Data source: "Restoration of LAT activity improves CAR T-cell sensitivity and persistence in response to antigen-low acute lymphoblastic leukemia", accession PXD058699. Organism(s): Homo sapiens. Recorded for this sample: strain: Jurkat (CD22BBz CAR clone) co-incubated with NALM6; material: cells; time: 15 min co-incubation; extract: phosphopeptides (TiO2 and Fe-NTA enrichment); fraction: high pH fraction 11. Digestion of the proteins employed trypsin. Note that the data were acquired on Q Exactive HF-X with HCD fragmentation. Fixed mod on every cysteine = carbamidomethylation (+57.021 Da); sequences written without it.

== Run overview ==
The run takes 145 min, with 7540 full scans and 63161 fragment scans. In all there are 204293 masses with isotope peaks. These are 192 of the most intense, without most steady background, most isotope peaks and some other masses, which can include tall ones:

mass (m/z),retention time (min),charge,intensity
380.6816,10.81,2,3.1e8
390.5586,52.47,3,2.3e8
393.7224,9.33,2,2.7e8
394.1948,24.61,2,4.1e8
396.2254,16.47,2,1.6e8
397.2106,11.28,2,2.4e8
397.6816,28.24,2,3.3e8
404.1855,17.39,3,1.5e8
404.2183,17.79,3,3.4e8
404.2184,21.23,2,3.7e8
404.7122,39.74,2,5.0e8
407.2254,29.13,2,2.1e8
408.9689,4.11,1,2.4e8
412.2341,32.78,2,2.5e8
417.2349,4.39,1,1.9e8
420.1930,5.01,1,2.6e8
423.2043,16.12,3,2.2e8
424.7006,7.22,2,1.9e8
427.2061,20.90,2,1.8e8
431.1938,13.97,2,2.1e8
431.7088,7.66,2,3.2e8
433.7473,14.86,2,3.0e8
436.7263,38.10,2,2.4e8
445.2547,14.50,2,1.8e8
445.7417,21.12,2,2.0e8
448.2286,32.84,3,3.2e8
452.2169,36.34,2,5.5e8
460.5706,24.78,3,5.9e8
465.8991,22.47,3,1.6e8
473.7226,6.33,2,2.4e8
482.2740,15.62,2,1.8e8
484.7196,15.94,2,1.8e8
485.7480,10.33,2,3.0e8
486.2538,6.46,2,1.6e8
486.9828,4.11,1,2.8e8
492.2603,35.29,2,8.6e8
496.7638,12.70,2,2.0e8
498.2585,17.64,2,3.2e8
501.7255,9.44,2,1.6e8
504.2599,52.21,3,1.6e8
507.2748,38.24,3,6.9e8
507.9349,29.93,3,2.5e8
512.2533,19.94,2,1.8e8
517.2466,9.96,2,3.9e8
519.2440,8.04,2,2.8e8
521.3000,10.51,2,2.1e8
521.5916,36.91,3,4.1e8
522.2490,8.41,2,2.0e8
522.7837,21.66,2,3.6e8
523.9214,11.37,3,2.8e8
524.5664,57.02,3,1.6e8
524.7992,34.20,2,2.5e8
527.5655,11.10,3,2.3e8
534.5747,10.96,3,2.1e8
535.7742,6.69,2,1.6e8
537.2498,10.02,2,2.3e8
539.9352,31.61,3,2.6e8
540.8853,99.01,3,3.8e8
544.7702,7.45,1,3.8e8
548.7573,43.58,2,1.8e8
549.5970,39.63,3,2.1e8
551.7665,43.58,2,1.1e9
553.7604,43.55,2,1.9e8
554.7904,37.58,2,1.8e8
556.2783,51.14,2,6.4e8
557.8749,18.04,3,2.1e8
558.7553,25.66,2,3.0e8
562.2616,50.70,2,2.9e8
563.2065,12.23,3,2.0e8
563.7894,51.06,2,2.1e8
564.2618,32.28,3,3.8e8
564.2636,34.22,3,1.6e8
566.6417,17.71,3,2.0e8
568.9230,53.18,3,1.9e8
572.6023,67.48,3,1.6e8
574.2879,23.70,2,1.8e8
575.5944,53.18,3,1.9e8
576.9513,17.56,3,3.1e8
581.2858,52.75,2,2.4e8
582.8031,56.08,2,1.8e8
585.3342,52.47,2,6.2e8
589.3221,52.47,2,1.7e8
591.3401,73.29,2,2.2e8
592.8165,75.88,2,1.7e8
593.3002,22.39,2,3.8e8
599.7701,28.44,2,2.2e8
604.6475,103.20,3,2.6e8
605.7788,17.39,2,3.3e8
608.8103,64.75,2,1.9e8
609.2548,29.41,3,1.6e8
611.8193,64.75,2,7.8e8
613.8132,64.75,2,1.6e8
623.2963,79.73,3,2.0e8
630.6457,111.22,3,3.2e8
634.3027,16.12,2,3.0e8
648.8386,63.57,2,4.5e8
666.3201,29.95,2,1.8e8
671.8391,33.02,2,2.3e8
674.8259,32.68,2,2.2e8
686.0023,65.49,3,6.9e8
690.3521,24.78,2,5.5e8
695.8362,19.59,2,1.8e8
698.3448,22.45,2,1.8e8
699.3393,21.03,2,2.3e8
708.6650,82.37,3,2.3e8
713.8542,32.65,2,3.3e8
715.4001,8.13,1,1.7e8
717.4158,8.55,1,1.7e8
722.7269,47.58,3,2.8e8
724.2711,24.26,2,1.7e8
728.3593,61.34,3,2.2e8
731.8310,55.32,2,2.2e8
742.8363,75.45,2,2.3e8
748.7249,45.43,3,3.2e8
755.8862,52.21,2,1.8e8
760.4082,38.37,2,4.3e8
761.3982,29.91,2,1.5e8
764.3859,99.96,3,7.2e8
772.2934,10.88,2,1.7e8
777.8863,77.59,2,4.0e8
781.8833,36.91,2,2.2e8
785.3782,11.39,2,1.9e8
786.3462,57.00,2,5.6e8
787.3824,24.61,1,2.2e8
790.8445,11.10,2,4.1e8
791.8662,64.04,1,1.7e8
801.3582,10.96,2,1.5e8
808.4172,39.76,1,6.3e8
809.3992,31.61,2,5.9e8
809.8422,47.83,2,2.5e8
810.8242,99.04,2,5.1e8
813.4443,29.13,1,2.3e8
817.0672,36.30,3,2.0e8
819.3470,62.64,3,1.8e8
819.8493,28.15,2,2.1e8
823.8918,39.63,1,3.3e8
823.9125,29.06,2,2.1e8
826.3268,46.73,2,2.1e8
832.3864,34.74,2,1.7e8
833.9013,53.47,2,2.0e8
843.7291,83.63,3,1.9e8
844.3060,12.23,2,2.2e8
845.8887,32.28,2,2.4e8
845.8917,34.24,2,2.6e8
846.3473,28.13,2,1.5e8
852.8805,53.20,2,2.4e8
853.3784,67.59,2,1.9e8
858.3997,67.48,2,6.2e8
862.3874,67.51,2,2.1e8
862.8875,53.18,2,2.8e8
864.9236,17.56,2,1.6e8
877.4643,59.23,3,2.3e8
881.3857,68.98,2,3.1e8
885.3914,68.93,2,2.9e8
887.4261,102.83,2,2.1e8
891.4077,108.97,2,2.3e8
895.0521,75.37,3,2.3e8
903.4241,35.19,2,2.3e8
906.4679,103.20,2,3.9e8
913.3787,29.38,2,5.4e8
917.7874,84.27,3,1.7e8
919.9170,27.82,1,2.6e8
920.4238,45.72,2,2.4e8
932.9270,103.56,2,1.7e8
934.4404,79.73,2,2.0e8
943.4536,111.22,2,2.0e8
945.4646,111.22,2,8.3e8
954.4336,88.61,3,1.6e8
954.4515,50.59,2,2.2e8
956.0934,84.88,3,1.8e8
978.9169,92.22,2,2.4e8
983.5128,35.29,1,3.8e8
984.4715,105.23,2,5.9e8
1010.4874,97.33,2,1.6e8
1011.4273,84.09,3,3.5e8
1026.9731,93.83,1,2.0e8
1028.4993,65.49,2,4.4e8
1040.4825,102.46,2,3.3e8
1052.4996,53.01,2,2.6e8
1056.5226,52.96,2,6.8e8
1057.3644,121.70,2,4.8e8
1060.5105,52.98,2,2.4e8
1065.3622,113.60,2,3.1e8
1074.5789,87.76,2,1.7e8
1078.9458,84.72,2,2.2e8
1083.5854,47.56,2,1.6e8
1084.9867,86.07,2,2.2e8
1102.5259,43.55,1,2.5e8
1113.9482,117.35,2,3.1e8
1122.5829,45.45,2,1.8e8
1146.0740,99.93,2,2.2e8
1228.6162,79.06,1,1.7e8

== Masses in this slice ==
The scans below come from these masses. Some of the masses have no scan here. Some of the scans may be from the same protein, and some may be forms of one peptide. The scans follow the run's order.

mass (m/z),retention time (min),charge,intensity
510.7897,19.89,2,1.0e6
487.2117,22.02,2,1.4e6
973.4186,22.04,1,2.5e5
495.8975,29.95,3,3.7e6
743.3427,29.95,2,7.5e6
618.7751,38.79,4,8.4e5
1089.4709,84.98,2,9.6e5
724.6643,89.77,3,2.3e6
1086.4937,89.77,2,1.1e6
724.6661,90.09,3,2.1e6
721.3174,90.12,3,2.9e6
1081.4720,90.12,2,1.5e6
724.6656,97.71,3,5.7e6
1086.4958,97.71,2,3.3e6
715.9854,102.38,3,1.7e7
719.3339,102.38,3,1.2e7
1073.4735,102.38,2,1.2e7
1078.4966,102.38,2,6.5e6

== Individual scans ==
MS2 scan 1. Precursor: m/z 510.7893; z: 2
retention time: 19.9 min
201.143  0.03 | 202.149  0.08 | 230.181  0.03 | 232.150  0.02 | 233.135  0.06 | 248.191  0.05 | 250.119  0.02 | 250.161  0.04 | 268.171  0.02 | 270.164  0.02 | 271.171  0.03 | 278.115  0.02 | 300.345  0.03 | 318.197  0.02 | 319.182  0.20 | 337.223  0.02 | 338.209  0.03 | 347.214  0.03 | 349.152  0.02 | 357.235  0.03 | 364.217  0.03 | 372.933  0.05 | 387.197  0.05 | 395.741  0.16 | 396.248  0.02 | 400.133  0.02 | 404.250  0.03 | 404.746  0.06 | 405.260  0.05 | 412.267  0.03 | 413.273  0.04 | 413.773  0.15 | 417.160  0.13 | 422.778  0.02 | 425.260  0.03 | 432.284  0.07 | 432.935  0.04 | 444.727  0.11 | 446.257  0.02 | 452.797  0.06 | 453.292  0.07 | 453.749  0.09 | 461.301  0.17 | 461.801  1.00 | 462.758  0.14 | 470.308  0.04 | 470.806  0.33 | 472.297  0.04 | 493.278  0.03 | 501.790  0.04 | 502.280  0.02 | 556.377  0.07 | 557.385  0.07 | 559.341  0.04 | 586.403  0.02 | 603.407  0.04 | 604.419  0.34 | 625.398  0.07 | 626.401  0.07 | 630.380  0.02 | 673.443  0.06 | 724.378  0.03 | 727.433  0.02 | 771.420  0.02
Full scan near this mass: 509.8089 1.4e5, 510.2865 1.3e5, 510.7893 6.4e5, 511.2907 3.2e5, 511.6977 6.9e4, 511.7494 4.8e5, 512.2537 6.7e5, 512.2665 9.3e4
Peptide: SR(+6)S(ph)PPR(+6)PK(+4)
Confidence in the match: very weak
From: Splicing factor Cactin (CACTIN, Q8WUQ7), if the peptide is right
Labelled peaks:
ion	m/z
y2	248.191
y5	604.419
y6	771.420
b2	250.161
b3	417.160
b6^2+	387.197
y2-H2O	230.181
y6-H3PO4	673.443
y6-H3PO4^2+	337.223
b2-H2O	232.150
b2-NH3	233.135
b3-H3PO4	319.182
b3-NH3	400.133
b6-H3PO4^2+	338.209
prec-H3PO4^2+	461.801
prec-H2O^2+	501.790
prec-NH3^2+	502.280
int. PPR(+6)	357.235

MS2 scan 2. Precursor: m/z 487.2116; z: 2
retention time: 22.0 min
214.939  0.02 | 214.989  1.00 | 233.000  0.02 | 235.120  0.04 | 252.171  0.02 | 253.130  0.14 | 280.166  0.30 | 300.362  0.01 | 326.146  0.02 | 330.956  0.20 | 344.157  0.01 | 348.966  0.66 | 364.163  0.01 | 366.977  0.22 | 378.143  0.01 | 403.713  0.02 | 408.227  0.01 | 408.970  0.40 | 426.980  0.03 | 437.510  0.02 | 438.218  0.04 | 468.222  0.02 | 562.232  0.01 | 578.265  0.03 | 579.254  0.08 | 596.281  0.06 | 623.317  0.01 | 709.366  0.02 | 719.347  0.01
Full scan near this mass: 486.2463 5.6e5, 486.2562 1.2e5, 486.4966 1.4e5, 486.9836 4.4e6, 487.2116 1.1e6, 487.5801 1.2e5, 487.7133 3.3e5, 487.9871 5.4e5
Peptide: S(ph)PLQSQPH
Confidence in the match: very strong
From: Ena/VASP-like protein (EVL, Q9UI08)
Labelled peaks:
ion	m/z
y2	253.130
y4	468.222
y5	596.281
y6	709.366
y7^2+	403.713
b3	378.143
y2-H2O	235.120
y3-NH3	364.163
y5-H2O	578.265
y5-NH3	579.254
b3-H3PO4	280.166
b4-H3PO4	408.227
b6-H3PO4	623.317
int. QSQ-H2O	326.146
int. QSQ	344.157

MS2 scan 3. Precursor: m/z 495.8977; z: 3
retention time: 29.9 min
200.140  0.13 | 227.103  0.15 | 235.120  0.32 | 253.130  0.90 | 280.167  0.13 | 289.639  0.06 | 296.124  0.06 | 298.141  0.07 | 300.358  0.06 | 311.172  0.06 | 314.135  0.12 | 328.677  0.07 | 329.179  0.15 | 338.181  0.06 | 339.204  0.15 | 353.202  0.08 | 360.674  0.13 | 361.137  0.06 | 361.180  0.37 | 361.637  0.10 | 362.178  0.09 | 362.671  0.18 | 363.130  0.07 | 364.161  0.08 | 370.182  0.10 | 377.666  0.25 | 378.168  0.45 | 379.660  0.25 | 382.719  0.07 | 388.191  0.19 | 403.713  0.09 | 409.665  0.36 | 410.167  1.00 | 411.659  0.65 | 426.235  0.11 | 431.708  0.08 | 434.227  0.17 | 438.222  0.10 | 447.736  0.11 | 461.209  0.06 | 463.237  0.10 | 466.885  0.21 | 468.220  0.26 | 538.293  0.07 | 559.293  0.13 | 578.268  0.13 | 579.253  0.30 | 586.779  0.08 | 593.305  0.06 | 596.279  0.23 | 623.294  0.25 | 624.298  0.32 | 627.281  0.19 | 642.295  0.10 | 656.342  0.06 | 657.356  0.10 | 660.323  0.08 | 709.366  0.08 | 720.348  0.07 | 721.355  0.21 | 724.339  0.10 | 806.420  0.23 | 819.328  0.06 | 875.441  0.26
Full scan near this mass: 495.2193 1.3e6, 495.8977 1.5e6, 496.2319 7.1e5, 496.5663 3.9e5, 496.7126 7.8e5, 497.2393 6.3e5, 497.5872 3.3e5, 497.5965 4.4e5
Against scan 2, this peptide measures about 512.26 Da heavier. Recurring here: that scan's y2, y4, y5, y6 and y7^2+.
Peptide: SPEAKS(ph)PLQSQPH
Confidence in the match: very strong
From: Ena/VASP-like protein (EVL, Q9UI08)
Labelled peaks:
ion	m/z
y2	253.130
y4	468.220
y5	596.279
y6	709.366
y7	806.420
y7^2+	403.713
y10^2+	586.779
y12^3+	466.885
b3	314.135
y2-H2O	235.120
y3-NH3	364.161
y5-H2O	578.268
y5-NH3	579.253
y5-H2O^2+	289.639
y8-H3PO4	875.441
y8-H3PO4^2+	438.222
y11-H2O^2+	642.295
b3-H2O	296.124
prec-H3PO4^3+	463.237
int. PEA	298.141
int. PLQ	339.204
int. PEAK	426.235

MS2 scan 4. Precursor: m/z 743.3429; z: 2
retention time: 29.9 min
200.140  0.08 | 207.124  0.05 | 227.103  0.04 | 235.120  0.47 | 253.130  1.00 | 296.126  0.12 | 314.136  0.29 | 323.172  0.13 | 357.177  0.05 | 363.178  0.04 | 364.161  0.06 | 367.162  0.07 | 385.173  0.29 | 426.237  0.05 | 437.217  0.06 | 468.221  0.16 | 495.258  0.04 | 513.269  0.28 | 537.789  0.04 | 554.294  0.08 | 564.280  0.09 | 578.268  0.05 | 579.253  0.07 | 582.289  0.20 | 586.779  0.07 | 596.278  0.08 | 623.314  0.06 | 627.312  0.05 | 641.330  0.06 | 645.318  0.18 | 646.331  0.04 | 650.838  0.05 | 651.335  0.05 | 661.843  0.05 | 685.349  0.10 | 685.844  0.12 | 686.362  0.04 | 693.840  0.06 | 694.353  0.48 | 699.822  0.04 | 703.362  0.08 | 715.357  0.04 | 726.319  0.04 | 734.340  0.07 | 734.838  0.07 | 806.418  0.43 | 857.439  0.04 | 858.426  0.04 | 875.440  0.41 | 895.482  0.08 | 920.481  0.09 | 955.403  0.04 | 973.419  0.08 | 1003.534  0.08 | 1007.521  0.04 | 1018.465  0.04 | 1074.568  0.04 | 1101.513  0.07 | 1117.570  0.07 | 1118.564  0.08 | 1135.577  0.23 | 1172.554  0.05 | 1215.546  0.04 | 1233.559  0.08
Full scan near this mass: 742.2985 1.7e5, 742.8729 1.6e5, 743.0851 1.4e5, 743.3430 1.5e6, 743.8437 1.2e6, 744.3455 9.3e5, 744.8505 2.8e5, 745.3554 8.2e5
The same neutral mass as scan 3, at another charge and at about the same time. Recurring here: scan 3's b3, y2, y4, y5, y7 and y10^2+.
Peptide: SPEAKS(ph)PLQSQPH
Confidence in the match: very strong
From: Ena/VASP-like protein (EVL, Q9UI08)
Labelled peaks:
ion	m/z
y2	253.130
y4	468.221
y5	596.278
y7	806.418
y8	973.419
y9	1101.513
y10	1172.554
y10^2+	586.779
y12^2+	699.822
b3	314.136
b4	385.173
b5	513.269
b9	1018.465
b11	1233.559
y2-H2O	235.120
y3-H2O	363.178
y3-NH3	364.161
y5-H2O	578.268
y5-NH3	579.253
y8-H3PO4	875.440
y8-H2O	955.403
y9-H3PO4	1003.534
y10-H3PO4	1074.568
y10-H3PO4^2+	537.789
y12-H3PO4^2+	650.838
b3-H2O	296.126
b4-H2O	367.162
b5-H2O	495.258
b6-H3PO4	582.289
b9-H3PO4	920.481
b10-H3PO4	1007.521
b11-H3PO4	1135.577
b11-H2O	1215.546
a4	357.177
prec-H3PO4^2+	694.353
prec-H2O^2+	734.340
int. AK	200.140
int. PE	227.103
int. PEAK	426.237
int. PLQSQ	554.294
y12-H3PO4^2+ isotope	651.335
prec-H2O^2+ isotope	734.838

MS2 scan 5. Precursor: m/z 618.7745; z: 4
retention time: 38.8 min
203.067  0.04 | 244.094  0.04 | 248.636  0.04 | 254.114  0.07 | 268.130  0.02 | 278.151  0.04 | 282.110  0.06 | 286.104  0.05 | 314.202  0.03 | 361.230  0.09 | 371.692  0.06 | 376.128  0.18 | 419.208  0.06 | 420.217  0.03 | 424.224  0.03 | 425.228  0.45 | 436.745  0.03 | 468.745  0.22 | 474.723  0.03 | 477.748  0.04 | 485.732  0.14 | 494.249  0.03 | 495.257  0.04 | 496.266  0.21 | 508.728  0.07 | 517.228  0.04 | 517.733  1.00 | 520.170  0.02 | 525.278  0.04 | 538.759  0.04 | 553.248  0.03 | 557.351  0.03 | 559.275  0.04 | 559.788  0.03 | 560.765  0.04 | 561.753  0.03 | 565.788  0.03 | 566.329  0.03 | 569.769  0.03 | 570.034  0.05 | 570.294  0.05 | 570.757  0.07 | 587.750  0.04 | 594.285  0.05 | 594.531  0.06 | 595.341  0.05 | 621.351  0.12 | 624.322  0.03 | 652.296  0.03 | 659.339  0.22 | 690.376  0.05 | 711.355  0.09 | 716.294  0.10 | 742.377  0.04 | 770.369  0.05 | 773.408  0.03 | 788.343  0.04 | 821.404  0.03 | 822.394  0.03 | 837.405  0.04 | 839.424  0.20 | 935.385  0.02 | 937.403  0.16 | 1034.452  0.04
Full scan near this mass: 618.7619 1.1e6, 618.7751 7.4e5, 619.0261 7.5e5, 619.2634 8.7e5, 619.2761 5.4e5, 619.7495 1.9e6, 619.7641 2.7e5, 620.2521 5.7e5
Peptide: T(ph)PSVAKS(ph)PEAKS(ph)PLQSQPHSR
Confidence in the match: weak
Other contenders: TPS(ph)VAKS(ph)PEAKS(ph)PLQSQPHSR - very weak
From: Ena/VASP-like protein (EVL, Q9UI08)
Labelled peaks, taking the likeliest candidate:
ion	m/z
y4	496.266
y4^2+	248.636
y5	624.322
y6	711.355
y7	839.424
y7^2+	420.217
y9^2+	525.278
y14^2+	821.404
y7-NH3	822.394
y10-H3PO4^2+	559.788
b3-H3PO4	268.130
b6-H3PO4	566.329
prec-H3PO4^4+	594.285
prec-H3PO4^4+ isotope	594.531

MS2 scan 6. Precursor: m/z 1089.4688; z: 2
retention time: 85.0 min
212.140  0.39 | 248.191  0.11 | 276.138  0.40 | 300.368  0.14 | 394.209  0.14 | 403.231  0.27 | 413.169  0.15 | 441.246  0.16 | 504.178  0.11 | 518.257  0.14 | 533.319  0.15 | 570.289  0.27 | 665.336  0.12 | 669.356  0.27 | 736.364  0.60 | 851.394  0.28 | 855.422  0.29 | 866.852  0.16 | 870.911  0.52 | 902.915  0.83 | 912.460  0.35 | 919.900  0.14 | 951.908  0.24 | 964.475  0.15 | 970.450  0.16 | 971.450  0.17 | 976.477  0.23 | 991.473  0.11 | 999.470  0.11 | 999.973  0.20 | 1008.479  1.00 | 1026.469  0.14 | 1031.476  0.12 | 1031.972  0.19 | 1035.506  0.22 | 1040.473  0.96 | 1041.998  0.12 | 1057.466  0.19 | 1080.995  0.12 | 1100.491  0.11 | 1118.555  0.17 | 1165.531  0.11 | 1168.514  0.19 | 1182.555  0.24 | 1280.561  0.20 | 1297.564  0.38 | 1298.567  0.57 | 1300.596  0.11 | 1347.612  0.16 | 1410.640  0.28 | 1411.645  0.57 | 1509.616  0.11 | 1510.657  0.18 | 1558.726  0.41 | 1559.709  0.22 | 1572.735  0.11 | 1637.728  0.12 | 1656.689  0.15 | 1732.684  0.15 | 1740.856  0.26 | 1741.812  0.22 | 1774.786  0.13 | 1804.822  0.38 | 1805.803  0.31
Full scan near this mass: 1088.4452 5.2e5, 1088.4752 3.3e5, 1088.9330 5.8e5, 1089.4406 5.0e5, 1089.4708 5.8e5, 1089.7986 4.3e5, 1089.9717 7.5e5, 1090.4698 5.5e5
Peptide: M(ox)KPAGS(ph)VNDM(ox)ALDAFDLDR
Confidence in the match: very strong
From: Ena/VASP-like protein (EVL, Q9UI08)
Labelled peaks:
ion	m/z
y3	403.231
y4	518.257
y5	665.336
y6	736.364
y7	851.394
y8	964.475
y9	1035.506
y10	1182.555
y11	1297.564
y13	1510.657
y17^2+	951.908
b2	276.138
y10-CH4SO	1118.555
y10-NH3	1165.531
y11-NH3	1280.561
y12-CH4SO	1347.612
y17-H3PO4	1804.822
y17-H3PO4^2+	902.915
y17-CH4SO^2+	919.900
b2-CH4SO	212.140
prec-H3PO4^2+	1040.473
prec-CH4SO^2+	1057.466
y11 isotope	1298.567

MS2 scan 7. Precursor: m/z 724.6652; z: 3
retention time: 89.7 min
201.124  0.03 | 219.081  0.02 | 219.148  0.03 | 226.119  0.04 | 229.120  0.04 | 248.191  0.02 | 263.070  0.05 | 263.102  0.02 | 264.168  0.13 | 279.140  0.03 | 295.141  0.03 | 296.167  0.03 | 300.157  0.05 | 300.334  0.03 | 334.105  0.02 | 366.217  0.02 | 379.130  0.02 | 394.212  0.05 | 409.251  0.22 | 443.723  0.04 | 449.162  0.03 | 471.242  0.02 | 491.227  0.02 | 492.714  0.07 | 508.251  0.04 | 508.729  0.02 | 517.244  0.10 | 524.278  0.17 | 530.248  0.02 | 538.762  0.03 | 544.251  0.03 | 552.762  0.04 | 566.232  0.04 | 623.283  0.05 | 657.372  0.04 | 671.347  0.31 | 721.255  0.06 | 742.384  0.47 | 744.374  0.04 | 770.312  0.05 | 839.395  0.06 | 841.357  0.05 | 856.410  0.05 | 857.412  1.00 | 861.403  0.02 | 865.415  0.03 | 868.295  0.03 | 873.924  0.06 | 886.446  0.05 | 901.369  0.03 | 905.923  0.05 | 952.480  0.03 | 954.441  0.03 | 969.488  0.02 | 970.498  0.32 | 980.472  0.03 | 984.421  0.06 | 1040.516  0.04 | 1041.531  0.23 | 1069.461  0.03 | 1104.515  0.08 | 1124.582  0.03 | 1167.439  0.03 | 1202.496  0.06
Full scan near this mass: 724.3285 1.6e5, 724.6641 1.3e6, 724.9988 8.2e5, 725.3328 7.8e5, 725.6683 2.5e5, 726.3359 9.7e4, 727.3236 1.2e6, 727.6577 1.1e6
Peptide: MK(+4)PAGS(ph)VNDM(ox)ALDAFDLDR(+6)
Confidence in the match: very strong
From: Ena/VASP-like protein (EVL, Q9UI08)
Labelled peaks:
ion	m/z
y2	296.167
y3	409.251
y4	524.278
y5	671.347
y6	742.384
y7	857.412
y8	970.498
y9	1041.531
b2	264.168
b9	984.421
b9^2+	492.714
b10^2+	566.232
b11	1202.496
y2-NH3	279.140
y7-H2O	839.395
y8-H2O	952.480
y17-H3PO4^2+	905.923
b7-H3PO4	657.372
b9-H3PO4	886.446
b9-H3PO4^2+	443.723
b10-H3PO4^2+	517.244
b11-H3PO4	1104.515
b11-H3PO4^2+	552.762
int. LD-CO	201.124
int. M(ox)A	219.081
int. PAG	226.119
int. LD	229.120
int. DM(ox)	263.070
int. FD	263.102
int. ALD	300.157
int. DM(ox)A	334.105

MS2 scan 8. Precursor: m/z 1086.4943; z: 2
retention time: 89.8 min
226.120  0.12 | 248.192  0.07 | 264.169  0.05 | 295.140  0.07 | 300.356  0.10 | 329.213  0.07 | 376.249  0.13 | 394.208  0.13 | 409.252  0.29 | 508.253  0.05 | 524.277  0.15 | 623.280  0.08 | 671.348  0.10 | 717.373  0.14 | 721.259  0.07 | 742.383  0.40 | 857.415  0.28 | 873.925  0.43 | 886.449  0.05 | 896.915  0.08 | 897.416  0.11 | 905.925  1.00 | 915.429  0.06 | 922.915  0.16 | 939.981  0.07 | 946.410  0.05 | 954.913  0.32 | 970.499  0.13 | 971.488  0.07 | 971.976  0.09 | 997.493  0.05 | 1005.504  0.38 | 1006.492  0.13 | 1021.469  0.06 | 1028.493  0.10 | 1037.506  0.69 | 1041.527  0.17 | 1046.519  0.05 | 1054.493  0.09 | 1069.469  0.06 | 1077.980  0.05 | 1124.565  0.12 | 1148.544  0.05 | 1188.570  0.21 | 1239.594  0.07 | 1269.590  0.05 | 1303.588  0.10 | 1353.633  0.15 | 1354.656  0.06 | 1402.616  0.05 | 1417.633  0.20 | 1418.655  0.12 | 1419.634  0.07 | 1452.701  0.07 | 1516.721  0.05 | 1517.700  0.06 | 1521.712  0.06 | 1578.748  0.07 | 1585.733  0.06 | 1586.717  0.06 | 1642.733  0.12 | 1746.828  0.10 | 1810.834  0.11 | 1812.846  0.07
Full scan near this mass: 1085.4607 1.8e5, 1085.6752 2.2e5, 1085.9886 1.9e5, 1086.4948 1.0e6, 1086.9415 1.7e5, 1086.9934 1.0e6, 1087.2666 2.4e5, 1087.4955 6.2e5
Same neutral mass as scan 7, in a different charge state and at about the same time. Recurring here: that scan's b2, y3, y4, y5, y6, y7, y8 and y9.
Peptide: MK(+4)PAGS(ph)VNDM(ox)ALDAFDLDR(+6)
Confidence in the match: very strong
From: Ena/VASP-like protein (EVL, Q9UI08)
Labelled peaks:
ion	m/z
y3	409.252
y4	524.277
y5	671.348
y6	742.383
y7	857.415
y8	970.499
y9	1041.527
y10	1188.570
y11	1303.588
y12	1417.633
y13	1516.721
y17^2+	954.913
b2	264.169
y10-CH4SO	1124.565
y11-CH4SO	1239.594
y12-CH4SO	1353.633
y13-CH4SO	1452.701
y14-H3PO4	1585.733
y15-H3PO4	1642.733
y17-H3PO4	1810.834
y17-H3PO4^2+	905.925
y17-CH4SO^2+	922.915
y17-NH3^2+	946.410
y18-H3PO4^2+	971.976
b9-H3PO4	886.449
prec-H3PO4^2+	1037.506
prec-CH4SO^2+	1054.493
prec-NH3^2+	1077.980
int. PAG	226.120

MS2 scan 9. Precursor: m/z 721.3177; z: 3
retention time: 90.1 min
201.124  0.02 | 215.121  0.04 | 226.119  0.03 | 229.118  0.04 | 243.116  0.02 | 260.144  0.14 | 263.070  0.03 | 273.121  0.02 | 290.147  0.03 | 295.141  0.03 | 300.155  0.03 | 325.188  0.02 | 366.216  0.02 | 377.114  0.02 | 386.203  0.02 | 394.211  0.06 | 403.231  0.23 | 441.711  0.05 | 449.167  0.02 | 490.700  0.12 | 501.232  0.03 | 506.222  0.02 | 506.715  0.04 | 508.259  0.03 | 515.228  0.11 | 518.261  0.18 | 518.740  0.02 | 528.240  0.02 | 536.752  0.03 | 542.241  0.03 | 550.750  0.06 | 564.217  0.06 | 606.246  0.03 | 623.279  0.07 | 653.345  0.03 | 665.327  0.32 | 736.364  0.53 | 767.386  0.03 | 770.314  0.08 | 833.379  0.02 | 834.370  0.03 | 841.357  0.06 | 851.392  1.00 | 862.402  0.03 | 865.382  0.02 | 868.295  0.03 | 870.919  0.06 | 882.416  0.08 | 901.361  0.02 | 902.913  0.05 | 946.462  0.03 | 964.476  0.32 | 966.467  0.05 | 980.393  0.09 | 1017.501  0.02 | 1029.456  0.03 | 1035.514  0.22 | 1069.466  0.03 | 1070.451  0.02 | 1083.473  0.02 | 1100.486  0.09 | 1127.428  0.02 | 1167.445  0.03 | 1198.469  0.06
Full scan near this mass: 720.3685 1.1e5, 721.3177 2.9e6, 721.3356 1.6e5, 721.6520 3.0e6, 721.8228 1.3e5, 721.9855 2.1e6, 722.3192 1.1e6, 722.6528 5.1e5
Compared with scan 6, this peptide measures about 15.99 Da lighter. The peaks in common include scan 6's y3, y4, y5, y6, y7, y8 and y9. Moved by the same mass: that scan's b2 to 260.144.
Peptide: MKPAGS(ph)VNDM(ox)ALDAFDLDR
Confidence in the match: very strong
From: Ena/VASP-like protein (EVL, Q9UI08)
Labelled peaks:
ion	m/z
y2	290.147
y3	403.231
y4	518.261
y5	665.327
y6	736.364
y7	851.392
y8	964.476
y9	1035.514
b2	260.144
b9	980.393
b9^2+	490.700
b10	1127.428
b10^2+	564.217
b11	1198.469
y2-NH3	273.121
y3-NH3	386.203
y4-NH3	501.232
y7-H2O	833.379
y7-NH3	834.370
y8-H2O	946.462
y9-H2O	1017.501
y17-H3PO4^2+	902.913
b2-NH3	243.116
b7-H3PO4	653.345
b8-H3PO4	767.386
b9-H3PO4	882.416
b9-H3PO4^2+	441.711
b10-H3PO4	1029.456
b10-H3PO4^2+	515.228
b11-H3PO4	1100.486
b11-H3PO4^2+	550.750
int. LD-CO	201.124
int. PAG	226.119
int. LD	229.118
int. DM(ox)	263.070
int. ALD	300.155
int. NDM(ox)	377.114
int. DAFD	449.167

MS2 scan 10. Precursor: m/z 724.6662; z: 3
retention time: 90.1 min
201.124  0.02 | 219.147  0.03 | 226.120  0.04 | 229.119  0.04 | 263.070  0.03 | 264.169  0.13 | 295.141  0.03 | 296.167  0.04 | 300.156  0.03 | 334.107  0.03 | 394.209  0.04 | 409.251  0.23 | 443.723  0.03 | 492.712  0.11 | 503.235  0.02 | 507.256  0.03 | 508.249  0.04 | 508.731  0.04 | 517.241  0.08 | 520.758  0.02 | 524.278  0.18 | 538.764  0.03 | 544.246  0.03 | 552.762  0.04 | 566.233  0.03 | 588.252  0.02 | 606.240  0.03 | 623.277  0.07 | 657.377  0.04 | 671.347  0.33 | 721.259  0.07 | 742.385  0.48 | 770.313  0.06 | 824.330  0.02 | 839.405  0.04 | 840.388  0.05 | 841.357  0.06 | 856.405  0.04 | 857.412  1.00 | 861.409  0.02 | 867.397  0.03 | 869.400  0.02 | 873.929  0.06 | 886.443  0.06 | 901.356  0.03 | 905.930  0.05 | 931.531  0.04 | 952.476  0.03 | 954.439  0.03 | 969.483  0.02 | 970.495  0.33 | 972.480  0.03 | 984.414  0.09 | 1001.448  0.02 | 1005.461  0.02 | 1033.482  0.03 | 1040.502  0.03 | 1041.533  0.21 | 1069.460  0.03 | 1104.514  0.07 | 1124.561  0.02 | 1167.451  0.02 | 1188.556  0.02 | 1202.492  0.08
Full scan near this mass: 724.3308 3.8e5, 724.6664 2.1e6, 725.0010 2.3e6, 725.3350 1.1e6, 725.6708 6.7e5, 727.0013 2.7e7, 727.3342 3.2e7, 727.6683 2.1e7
The same neutral mass as scan 8, at another charge and at about the same time. Shared peaks include that scan's b2, y3, y4, y5, y6, y7, y8 and y9.
Peptide: MK(+4)PAGS(ph)VNDM(ox)ALDAFDLDR(+6)
Confidence in the match: very strong
From: Ena/VASP-like protein (EVL, Q9UI08)
Labelled peaks:
ion	m/z
y2	296.167
y3	409.251
y4	524.278
y5	671.347
y6	742.385
y7	857.412
y8	970.495
y9	1041.533
b2	264.169
b9	984.414
b9^2+	492.712
b10^2+	566.233
b11	1202.492
y4-NH3	507.256
y7-H2O	839.405
y7-NH3	840.388
y17-H3PO4^2+	905.930
b7-H3PO4	657.377
b9-H3PO4	886.443
b9-H3PO4^2+	443.723
b10-H3PO4	1033.482
b10-H3PO4^2+	517.241
b11-H3PO4	1104.514
b11-H3PO4^2+	552.762
int. LD-CO	201.124
int. PAG	226.120
int. LD	229.119
int. DM(ox)	263.070
int. ALD	300.156
int. DM(ox)A	334.107

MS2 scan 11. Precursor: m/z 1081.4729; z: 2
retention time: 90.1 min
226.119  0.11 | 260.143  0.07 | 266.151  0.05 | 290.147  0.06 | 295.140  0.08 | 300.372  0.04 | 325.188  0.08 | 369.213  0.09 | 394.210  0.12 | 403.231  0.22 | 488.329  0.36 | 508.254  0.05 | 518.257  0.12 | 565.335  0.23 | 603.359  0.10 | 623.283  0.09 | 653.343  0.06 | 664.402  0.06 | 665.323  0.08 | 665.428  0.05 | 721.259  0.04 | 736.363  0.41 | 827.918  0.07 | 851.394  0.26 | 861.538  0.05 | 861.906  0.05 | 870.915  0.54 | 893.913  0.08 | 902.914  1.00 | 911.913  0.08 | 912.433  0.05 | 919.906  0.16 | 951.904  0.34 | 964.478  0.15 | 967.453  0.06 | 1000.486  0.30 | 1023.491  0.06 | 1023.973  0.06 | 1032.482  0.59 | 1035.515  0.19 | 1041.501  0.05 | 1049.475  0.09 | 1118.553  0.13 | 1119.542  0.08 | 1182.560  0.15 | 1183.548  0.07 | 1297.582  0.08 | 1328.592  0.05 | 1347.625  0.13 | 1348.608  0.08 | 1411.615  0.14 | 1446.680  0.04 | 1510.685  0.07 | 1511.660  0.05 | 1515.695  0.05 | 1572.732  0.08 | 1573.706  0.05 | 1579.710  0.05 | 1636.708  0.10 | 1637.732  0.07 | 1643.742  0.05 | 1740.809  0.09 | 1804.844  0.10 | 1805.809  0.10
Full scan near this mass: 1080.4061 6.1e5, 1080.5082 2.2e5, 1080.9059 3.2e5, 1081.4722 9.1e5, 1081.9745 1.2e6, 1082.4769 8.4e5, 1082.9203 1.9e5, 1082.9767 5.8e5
Same neutral mass as scan 9, in a different charge state and at about the same time. Recurring here: scan 9's y2, y3, y4, y5, y6, y7, y8 and y9.
Peptide: MKPAGS(ph)VNDM(ox)ALDAFDLDR
Confidence in the match: very strong
From: Ena/VASP-like protein (EVL, Q9UI08)
Labelled peaks:
ion	m/z
y2	290.147
y3	403.231
y4	518.257
y5	665.323
y6	736.363
y7	851.394
y8	964.478
y9	1035.515
y10	1182.560
y11	1297.582
y12	1411.615
y13	1510.685
y17^2+	951.904
b2	260.143
y10-CH4SO	1118.553
y12-CH4SO	1347.625
y14-H3PO4	1579.710
y17-H3PO4	1804.844
y17-H3PO4^2+	902.914
y17-CH4SO^2+	919.906
b7-H3PO4	653.343
b13-H3PO4	1328.592
prec-H3PO4^2+	1032.482
prec-CH4SO^2+	1049.475
int. PAG	226.119

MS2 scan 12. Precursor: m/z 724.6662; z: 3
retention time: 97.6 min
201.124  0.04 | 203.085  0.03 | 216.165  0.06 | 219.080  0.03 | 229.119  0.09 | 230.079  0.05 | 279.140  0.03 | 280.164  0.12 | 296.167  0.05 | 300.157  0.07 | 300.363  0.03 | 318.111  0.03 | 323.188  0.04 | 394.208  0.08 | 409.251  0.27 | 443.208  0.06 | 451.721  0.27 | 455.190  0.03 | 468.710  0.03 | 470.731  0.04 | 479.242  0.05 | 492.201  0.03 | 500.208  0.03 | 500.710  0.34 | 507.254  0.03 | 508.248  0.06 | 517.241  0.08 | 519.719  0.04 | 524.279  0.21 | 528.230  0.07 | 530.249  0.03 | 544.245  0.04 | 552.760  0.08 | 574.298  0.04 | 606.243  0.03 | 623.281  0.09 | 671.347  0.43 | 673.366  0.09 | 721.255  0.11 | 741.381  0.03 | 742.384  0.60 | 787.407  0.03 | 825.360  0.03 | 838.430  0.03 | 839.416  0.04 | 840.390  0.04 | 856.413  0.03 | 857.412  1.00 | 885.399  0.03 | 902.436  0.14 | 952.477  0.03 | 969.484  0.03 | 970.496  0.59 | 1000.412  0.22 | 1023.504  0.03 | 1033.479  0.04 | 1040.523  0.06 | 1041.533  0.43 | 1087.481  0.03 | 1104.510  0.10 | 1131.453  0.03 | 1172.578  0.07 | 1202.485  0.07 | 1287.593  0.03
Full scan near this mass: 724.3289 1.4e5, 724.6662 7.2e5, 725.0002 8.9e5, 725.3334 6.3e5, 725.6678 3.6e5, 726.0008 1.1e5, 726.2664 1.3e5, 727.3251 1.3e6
Same precursor as scan 10, but 7 min later. A modification may sit on another residue here, which would move the fragments between the two sites. Recurring here: scan 10's y2, y3, y4, y5, y6, y7, y8 and y9.
Peptide: M(ox)K(+4)PAGS(ph)VNDMALDAFDLDR(+6)
Confidence in the match: very strong
From: Ena/VASP-like protein (EVL, Q9UI08)
Labelled peaks:
ion	m/z
y2	296.167
y3	409.251
y4	524.279
y5	671.347
y6	742.384
y7	857.412
y8	970.496
y9	1041.533
y10	1172.578
y11	1287.593
b2	280.164
b9	1000.412
b9^2+	500.710
b10	1131.453
b11	1202.485
y2-NH3	279.140
y4-NH3	507.254
y7-NH3	840.390
y8-H2O	952.477
y14-H2O^2+	825.360
b2-CH4SO	216.165
b6-H3PO4	574.298
b7-H3PO4	673.366
b8-H3PO4	787.407
b8-H3PO4^2+	394.208
b9-H3PO4	902.436
b9-H3PO4^2+	451.721
b9-NH3^2+	492.201
b10-H3PO4	1033.479
b10-H3PO4^2+	517.241
b11-H3PO4	1104.510
b11-H3PO4^2+	552.760
int. LD-CO	201.124
int. MA	203.085
int. LD	229.119
int. ND	230.079
int. ALD	300.157
int. DMA	318.111

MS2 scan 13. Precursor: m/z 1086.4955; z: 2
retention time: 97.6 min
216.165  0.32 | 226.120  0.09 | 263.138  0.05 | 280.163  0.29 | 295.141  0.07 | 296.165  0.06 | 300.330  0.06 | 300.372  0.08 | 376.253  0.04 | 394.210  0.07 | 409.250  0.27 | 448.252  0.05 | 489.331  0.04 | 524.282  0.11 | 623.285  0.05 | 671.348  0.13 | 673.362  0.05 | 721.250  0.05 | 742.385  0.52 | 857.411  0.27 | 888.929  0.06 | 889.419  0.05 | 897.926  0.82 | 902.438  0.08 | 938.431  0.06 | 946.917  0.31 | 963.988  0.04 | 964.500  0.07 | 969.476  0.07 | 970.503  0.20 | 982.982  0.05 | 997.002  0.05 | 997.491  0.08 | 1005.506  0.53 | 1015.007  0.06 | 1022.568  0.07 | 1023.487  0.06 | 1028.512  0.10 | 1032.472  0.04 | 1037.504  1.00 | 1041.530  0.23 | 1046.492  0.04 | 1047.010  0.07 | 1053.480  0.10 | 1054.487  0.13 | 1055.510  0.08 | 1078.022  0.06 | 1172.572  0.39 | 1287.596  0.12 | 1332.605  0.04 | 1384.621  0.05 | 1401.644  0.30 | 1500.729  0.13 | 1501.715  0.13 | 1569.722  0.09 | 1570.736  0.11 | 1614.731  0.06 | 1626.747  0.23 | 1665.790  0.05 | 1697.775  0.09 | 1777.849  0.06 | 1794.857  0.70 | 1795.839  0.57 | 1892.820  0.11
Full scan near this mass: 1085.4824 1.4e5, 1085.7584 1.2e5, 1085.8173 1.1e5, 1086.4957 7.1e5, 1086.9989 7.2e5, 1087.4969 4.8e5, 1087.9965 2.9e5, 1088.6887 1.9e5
Same neutral mass as scan 10, in a different charge state, but 7 min later. A modification may sit on another residue here, which would move the fragments between the two sites. Shared peaks include that scan's y2, y3, y4, y5, y6, y7, y8 and y9.
Peptide: M(ox)K(+4)PAGS(ph)VNDMALDAFDLDR(+6)
Confidence in the match: very strong
From: Ena/VASP-like protein (EVL, Q9UI08)
Labelled peaks:
ion	m/z
y2	296.165
y3	409.250
y4	524.282
y5	671.348
y6	742.385
y7	857.411
y8	970.503
y9	1041.530
y10	1172.572
y11	1287.596
y12	1401.644
y13	1500.729
y17	1892.820
y17^2+	946.917
b2	280.163
b4	448.252
y12-NH3	1384.621
y14-H3PO4	1569.722
y15-H3PO4	1626.747
y16-H3PO4	1697.775
y17-H3PO4	1794.857
y17-H3PO4^2+	897.926
y18-H3PO4^2+	963.988
b2-CH4SO	216.165
b2-NH3	263.138
b7-H3PO4	673.362
b9-H3PO4	902.438
prec-H3PO4^2+	1037.504
prec-CH4SO^2+	1054.487
int. PAG	226.120
y14-H3PO4 isotope	1570.736

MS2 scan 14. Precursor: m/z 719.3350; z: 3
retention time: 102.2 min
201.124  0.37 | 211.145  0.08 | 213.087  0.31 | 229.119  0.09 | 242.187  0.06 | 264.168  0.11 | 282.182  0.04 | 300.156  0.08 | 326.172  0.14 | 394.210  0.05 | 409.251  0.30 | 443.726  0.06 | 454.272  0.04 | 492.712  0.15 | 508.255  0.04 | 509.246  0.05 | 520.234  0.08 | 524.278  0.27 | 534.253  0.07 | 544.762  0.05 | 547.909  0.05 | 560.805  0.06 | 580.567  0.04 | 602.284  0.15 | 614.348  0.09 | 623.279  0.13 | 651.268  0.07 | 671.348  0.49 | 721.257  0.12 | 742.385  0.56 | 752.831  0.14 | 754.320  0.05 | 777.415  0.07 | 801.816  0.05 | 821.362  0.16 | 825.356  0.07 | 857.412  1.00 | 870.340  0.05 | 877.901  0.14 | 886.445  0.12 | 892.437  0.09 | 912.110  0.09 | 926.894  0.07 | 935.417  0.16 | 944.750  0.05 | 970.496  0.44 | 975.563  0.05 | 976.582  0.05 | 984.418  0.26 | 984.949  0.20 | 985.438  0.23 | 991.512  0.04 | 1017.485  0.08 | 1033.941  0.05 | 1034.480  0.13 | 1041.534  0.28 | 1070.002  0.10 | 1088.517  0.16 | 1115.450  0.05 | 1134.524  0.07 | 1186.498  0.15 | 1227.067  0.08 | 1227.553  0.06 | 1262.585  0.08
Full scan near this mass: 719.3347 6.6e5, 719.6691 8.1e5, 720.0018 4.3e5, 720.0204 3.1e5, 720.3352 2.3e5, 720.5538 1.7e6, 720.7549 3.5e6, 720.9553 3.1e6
Relative to scan 7, this peptide measures about 15.99 Da lighter. The peaks in common include scan 7's b9^2+, y3, y4, y5, y6, y7, y8 and y9. Shifted by that mass: that scan's b11 to 1186.498.
Peptide: MK(+4)PAGS(ph)VNDMALDAFDLDR(+6)
Confidence in the match: very strong
From: Ena/VASP-like protein (EVL, Q9UI08)
Labelled peaks:
ion	m/z
y3	409.251
y4	524.278
y5	671.348
y6	742.385
y7	857.412
y8	970.496
y9	1041.534
b2	264.168
b9	984.418
b9^2+	492.712
b10	1115.450
b11	1186.498
y14-H2O^2+	825.356
b9-H3PO4	886.445
b9-H3PO4^2+	443.726
b10-H3PO4	1017.485
b10-H3PO4^2+	509.246
b11-H3PO4	1088.517
b11-H3PO4^2+	544.762
int. LD-CO	201.124
int. LD	229.119
int. ALD	300.156

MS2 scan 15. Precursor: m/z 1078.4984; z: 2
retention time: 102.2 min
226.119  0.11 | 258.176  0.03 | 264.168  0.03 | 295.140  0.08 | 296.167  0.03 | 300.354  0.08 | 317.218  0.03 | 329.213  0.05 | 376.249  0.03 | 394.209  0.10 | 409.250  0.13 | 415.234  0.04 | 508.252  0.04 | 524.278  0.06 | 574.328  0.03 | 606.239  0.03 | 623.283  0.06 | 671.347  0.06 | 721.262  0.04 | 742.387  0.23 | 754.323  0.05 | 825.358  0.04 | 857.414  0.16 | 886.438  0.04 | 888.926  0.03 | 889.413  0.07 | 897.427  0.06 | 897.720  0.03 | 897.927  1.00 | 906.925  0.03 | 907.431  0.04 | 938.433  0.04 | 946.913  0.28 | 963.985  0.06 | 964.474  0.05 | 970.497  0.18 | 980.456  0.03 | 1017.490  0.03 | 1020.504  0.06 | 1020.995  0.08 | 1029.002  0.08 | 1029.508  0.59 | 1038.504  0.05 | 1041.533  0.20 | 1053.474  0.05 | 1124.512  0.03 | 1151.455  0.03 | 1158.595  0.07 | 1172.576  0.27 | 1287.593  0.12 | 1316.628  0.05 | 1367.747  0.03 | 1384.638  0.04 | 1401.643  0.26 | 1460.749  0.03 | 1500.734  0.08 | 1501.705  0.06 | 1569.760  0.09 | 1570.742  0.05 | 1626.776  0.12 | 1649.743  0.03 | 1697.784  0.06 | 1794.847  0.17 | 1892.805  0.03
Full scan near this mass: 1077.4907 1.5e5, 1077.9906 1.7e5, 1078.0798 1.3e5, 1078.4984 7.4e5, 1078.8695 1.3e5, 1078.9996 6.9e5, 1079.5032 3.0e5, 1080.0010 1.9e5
Same neutral mass as scan 14, in a different charge state and at about the same time. The peaks in common include that scan's b2, y3, y4, y5, y6, y7, y8 and y9.
Peptide: MK(+4)PAGS(ph)VNDMALDAFDLDR(+6)
Confidence in the match: very strong
From: Ena/VASP-like protein (EVL, Q9UI08)
Labelled peaks:
ion	m/z
y2	296.167
y3	409.250
y4	524.278
y5	671.347
y6	742.387
y7	857.414
y8	970.497
y9	1041.533
y10	1172.576
y11	1287.593
y12	1401.643
y17	1892.805
y17^2+	946.913
b2	264.168
y14-H2O^2+	825.358
y16-H3PO4	1697.784
y17-H3PO4	1794.847
y17-H3PO4^2+	897.927
y18-H3PO4^2+	963.985
b4-NH3	415.234
b9-H3PO4	886.438
b10-H3PO4	1017.490
b13-H3PO4	1316.628
b16-H3PO4	1649.743
prec-H3PO4^2+	1029.508
int. PAG	226.119

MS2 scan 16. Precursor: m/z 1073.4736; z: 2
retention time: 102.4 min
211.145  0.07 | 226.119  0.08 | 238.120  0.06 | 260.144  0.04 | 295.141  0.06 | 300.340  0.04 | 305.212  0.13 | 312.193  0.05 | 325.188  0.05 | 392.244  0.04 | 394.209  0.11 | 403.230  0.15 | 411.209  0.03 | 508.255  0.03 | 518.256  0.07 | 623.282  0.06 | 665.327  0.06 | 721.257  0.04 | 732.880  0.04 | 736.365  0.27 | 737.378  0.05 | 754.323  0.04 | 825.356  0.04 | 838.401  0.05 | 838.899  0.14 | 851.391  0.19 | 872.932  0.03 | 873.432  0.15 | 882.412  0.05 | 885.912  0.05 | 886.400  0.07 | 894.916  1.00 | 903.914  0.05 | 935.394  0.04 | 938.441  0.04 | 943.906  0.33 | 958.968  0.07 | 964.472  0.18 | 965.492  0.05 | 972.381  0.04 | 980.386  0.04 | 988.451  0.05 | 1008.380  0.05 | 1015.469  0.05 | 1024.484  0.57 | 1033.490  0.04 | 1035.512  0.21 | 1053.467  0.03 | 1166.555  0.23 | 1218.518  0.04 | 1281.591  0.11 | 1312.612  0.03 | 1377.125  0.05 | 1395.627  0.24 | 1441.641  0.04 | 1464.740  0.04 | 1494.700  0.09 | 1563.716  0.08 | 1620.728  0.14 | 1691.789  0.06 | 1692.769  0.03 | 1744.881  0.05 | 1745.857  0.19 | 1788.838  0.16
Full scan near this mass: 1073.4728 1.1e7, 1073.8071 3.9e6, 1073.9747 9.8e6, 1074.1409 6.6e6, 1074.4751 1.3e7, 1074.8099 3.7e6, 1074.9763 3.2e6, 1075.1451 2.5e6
Relative to scan 11, this peptide measures about 16.00 Da lighter. The peaks in common include that scan's b2, y3, y4, y5, y6, y7, y8 and y9. Shifted by that mass, divided by the ion's charge: that scan's y10 to 1166.555, y11 to 1281.591, y12 to 1395.627, y13 to 1494.700, y17^2+ to 943.906.
Peptide: MKPAGS(ph)VNDMALDAFDLDR
Confidence in the match: very strong
From: Ena/VASP-like protein (EVL, Q9UI08)
Labelled peaks:
ion	m/z
y3	403.230
y4	518.256
y5	665.327
y6	736.365
y7	851.391
y8	964.472
y9	1035.512
y10	1166.555
y11	1281.591
y12	1395.627
y13	1494.700
y17^2+	943.906
b2	260.144
b9	980.386
y14-H3PO4	1563.716
y15-H3PO4	1620.728
y16-H3PO4	1691.789
y17-H3PO4	1788.838
y17-H3PO4^2+	894.916
y17-NH3^2+	935.394
y18-H3PO4^2+	958.968
b4-NH3	411.209
b9-H3PO4	882.412
b13-H3PO4	1312.612
prec-H3PO4^2+	1024.484
int. PAG	226.119

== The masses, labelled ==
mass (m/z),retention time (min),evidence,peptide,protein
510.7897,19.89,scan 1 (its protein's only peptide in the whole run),SR(+6)S(ph)PPR(+6)PK(+4) (only a guess),"CACTIN, if the peptide is right (rests on one peptide)"
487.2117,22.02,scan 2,S(ph)PLQSQPH,EVL
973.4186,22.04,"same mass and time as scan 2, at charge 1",S(ph)PLQSQPH,EVL
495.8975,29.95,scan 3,SPEAKS(ph)PLQSQPH,EVL
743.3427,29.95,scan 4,SPEAKS(ph)PLQSQPH,EVL
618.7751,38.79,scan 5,T(ph)PSVAKS(ph)PEAKS(ph)PLQSQPHSR (site uncertain),EVL
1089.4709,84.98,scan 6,M(ox)KPAGS(ph)VNDM(ox)ALDAFDLDR,EVL
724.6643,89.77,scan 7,MK(+4)PAGS(ph)VNDM(ox)ALDAFDLDR(+6),EVL
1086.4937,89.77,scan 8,MK(+4)PAGS(ph)VNDM(ox)ALDAFDLDR(+6),EVL
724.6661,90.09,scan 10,MK(+4)PAGS(ph)VNDM(ox)ALDAFDLDR(+6),EVL
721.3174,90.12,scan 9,MKPAGS(ph)VNDM(ox)ALDAFDLDR,EVL
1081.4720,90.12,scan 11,MKPAGS(ph)VNDM(ox)ALDAFDLDR,EVL
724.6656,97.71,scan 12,M(ox)K(+4)PAGS(ph)VNDMALDAFDLDR(+6),EVL
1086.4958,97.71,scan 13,M(ox)K(+4)PAGS(ph)VNDMALDAFDLDR(+6),EVL
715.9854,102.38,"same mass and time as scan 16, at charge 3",MKPAGS(ph)VNDMALDAFDLDR,EVL
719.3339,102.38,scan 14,MK(+4)PAGS(ph)VNDMALDAFDLDR(+6),EVL
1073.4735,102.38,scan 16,MKPAGS(ph)VNDMALDAFDLDR,EVL
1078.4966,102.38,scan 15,MK(+4)PAGS(ph)VNDMALDAFDLDR(+6),EVL

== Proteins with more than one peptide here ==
- Scans 2, 3, 4, 5, 6, 7, 8, 9, 10, 11, 12, 13, 14, 15 and 16: 4 peptides of Ena/VASP-like protein (EVL, Q9UI08). These scans cover residues 343-382 of its 416 residues.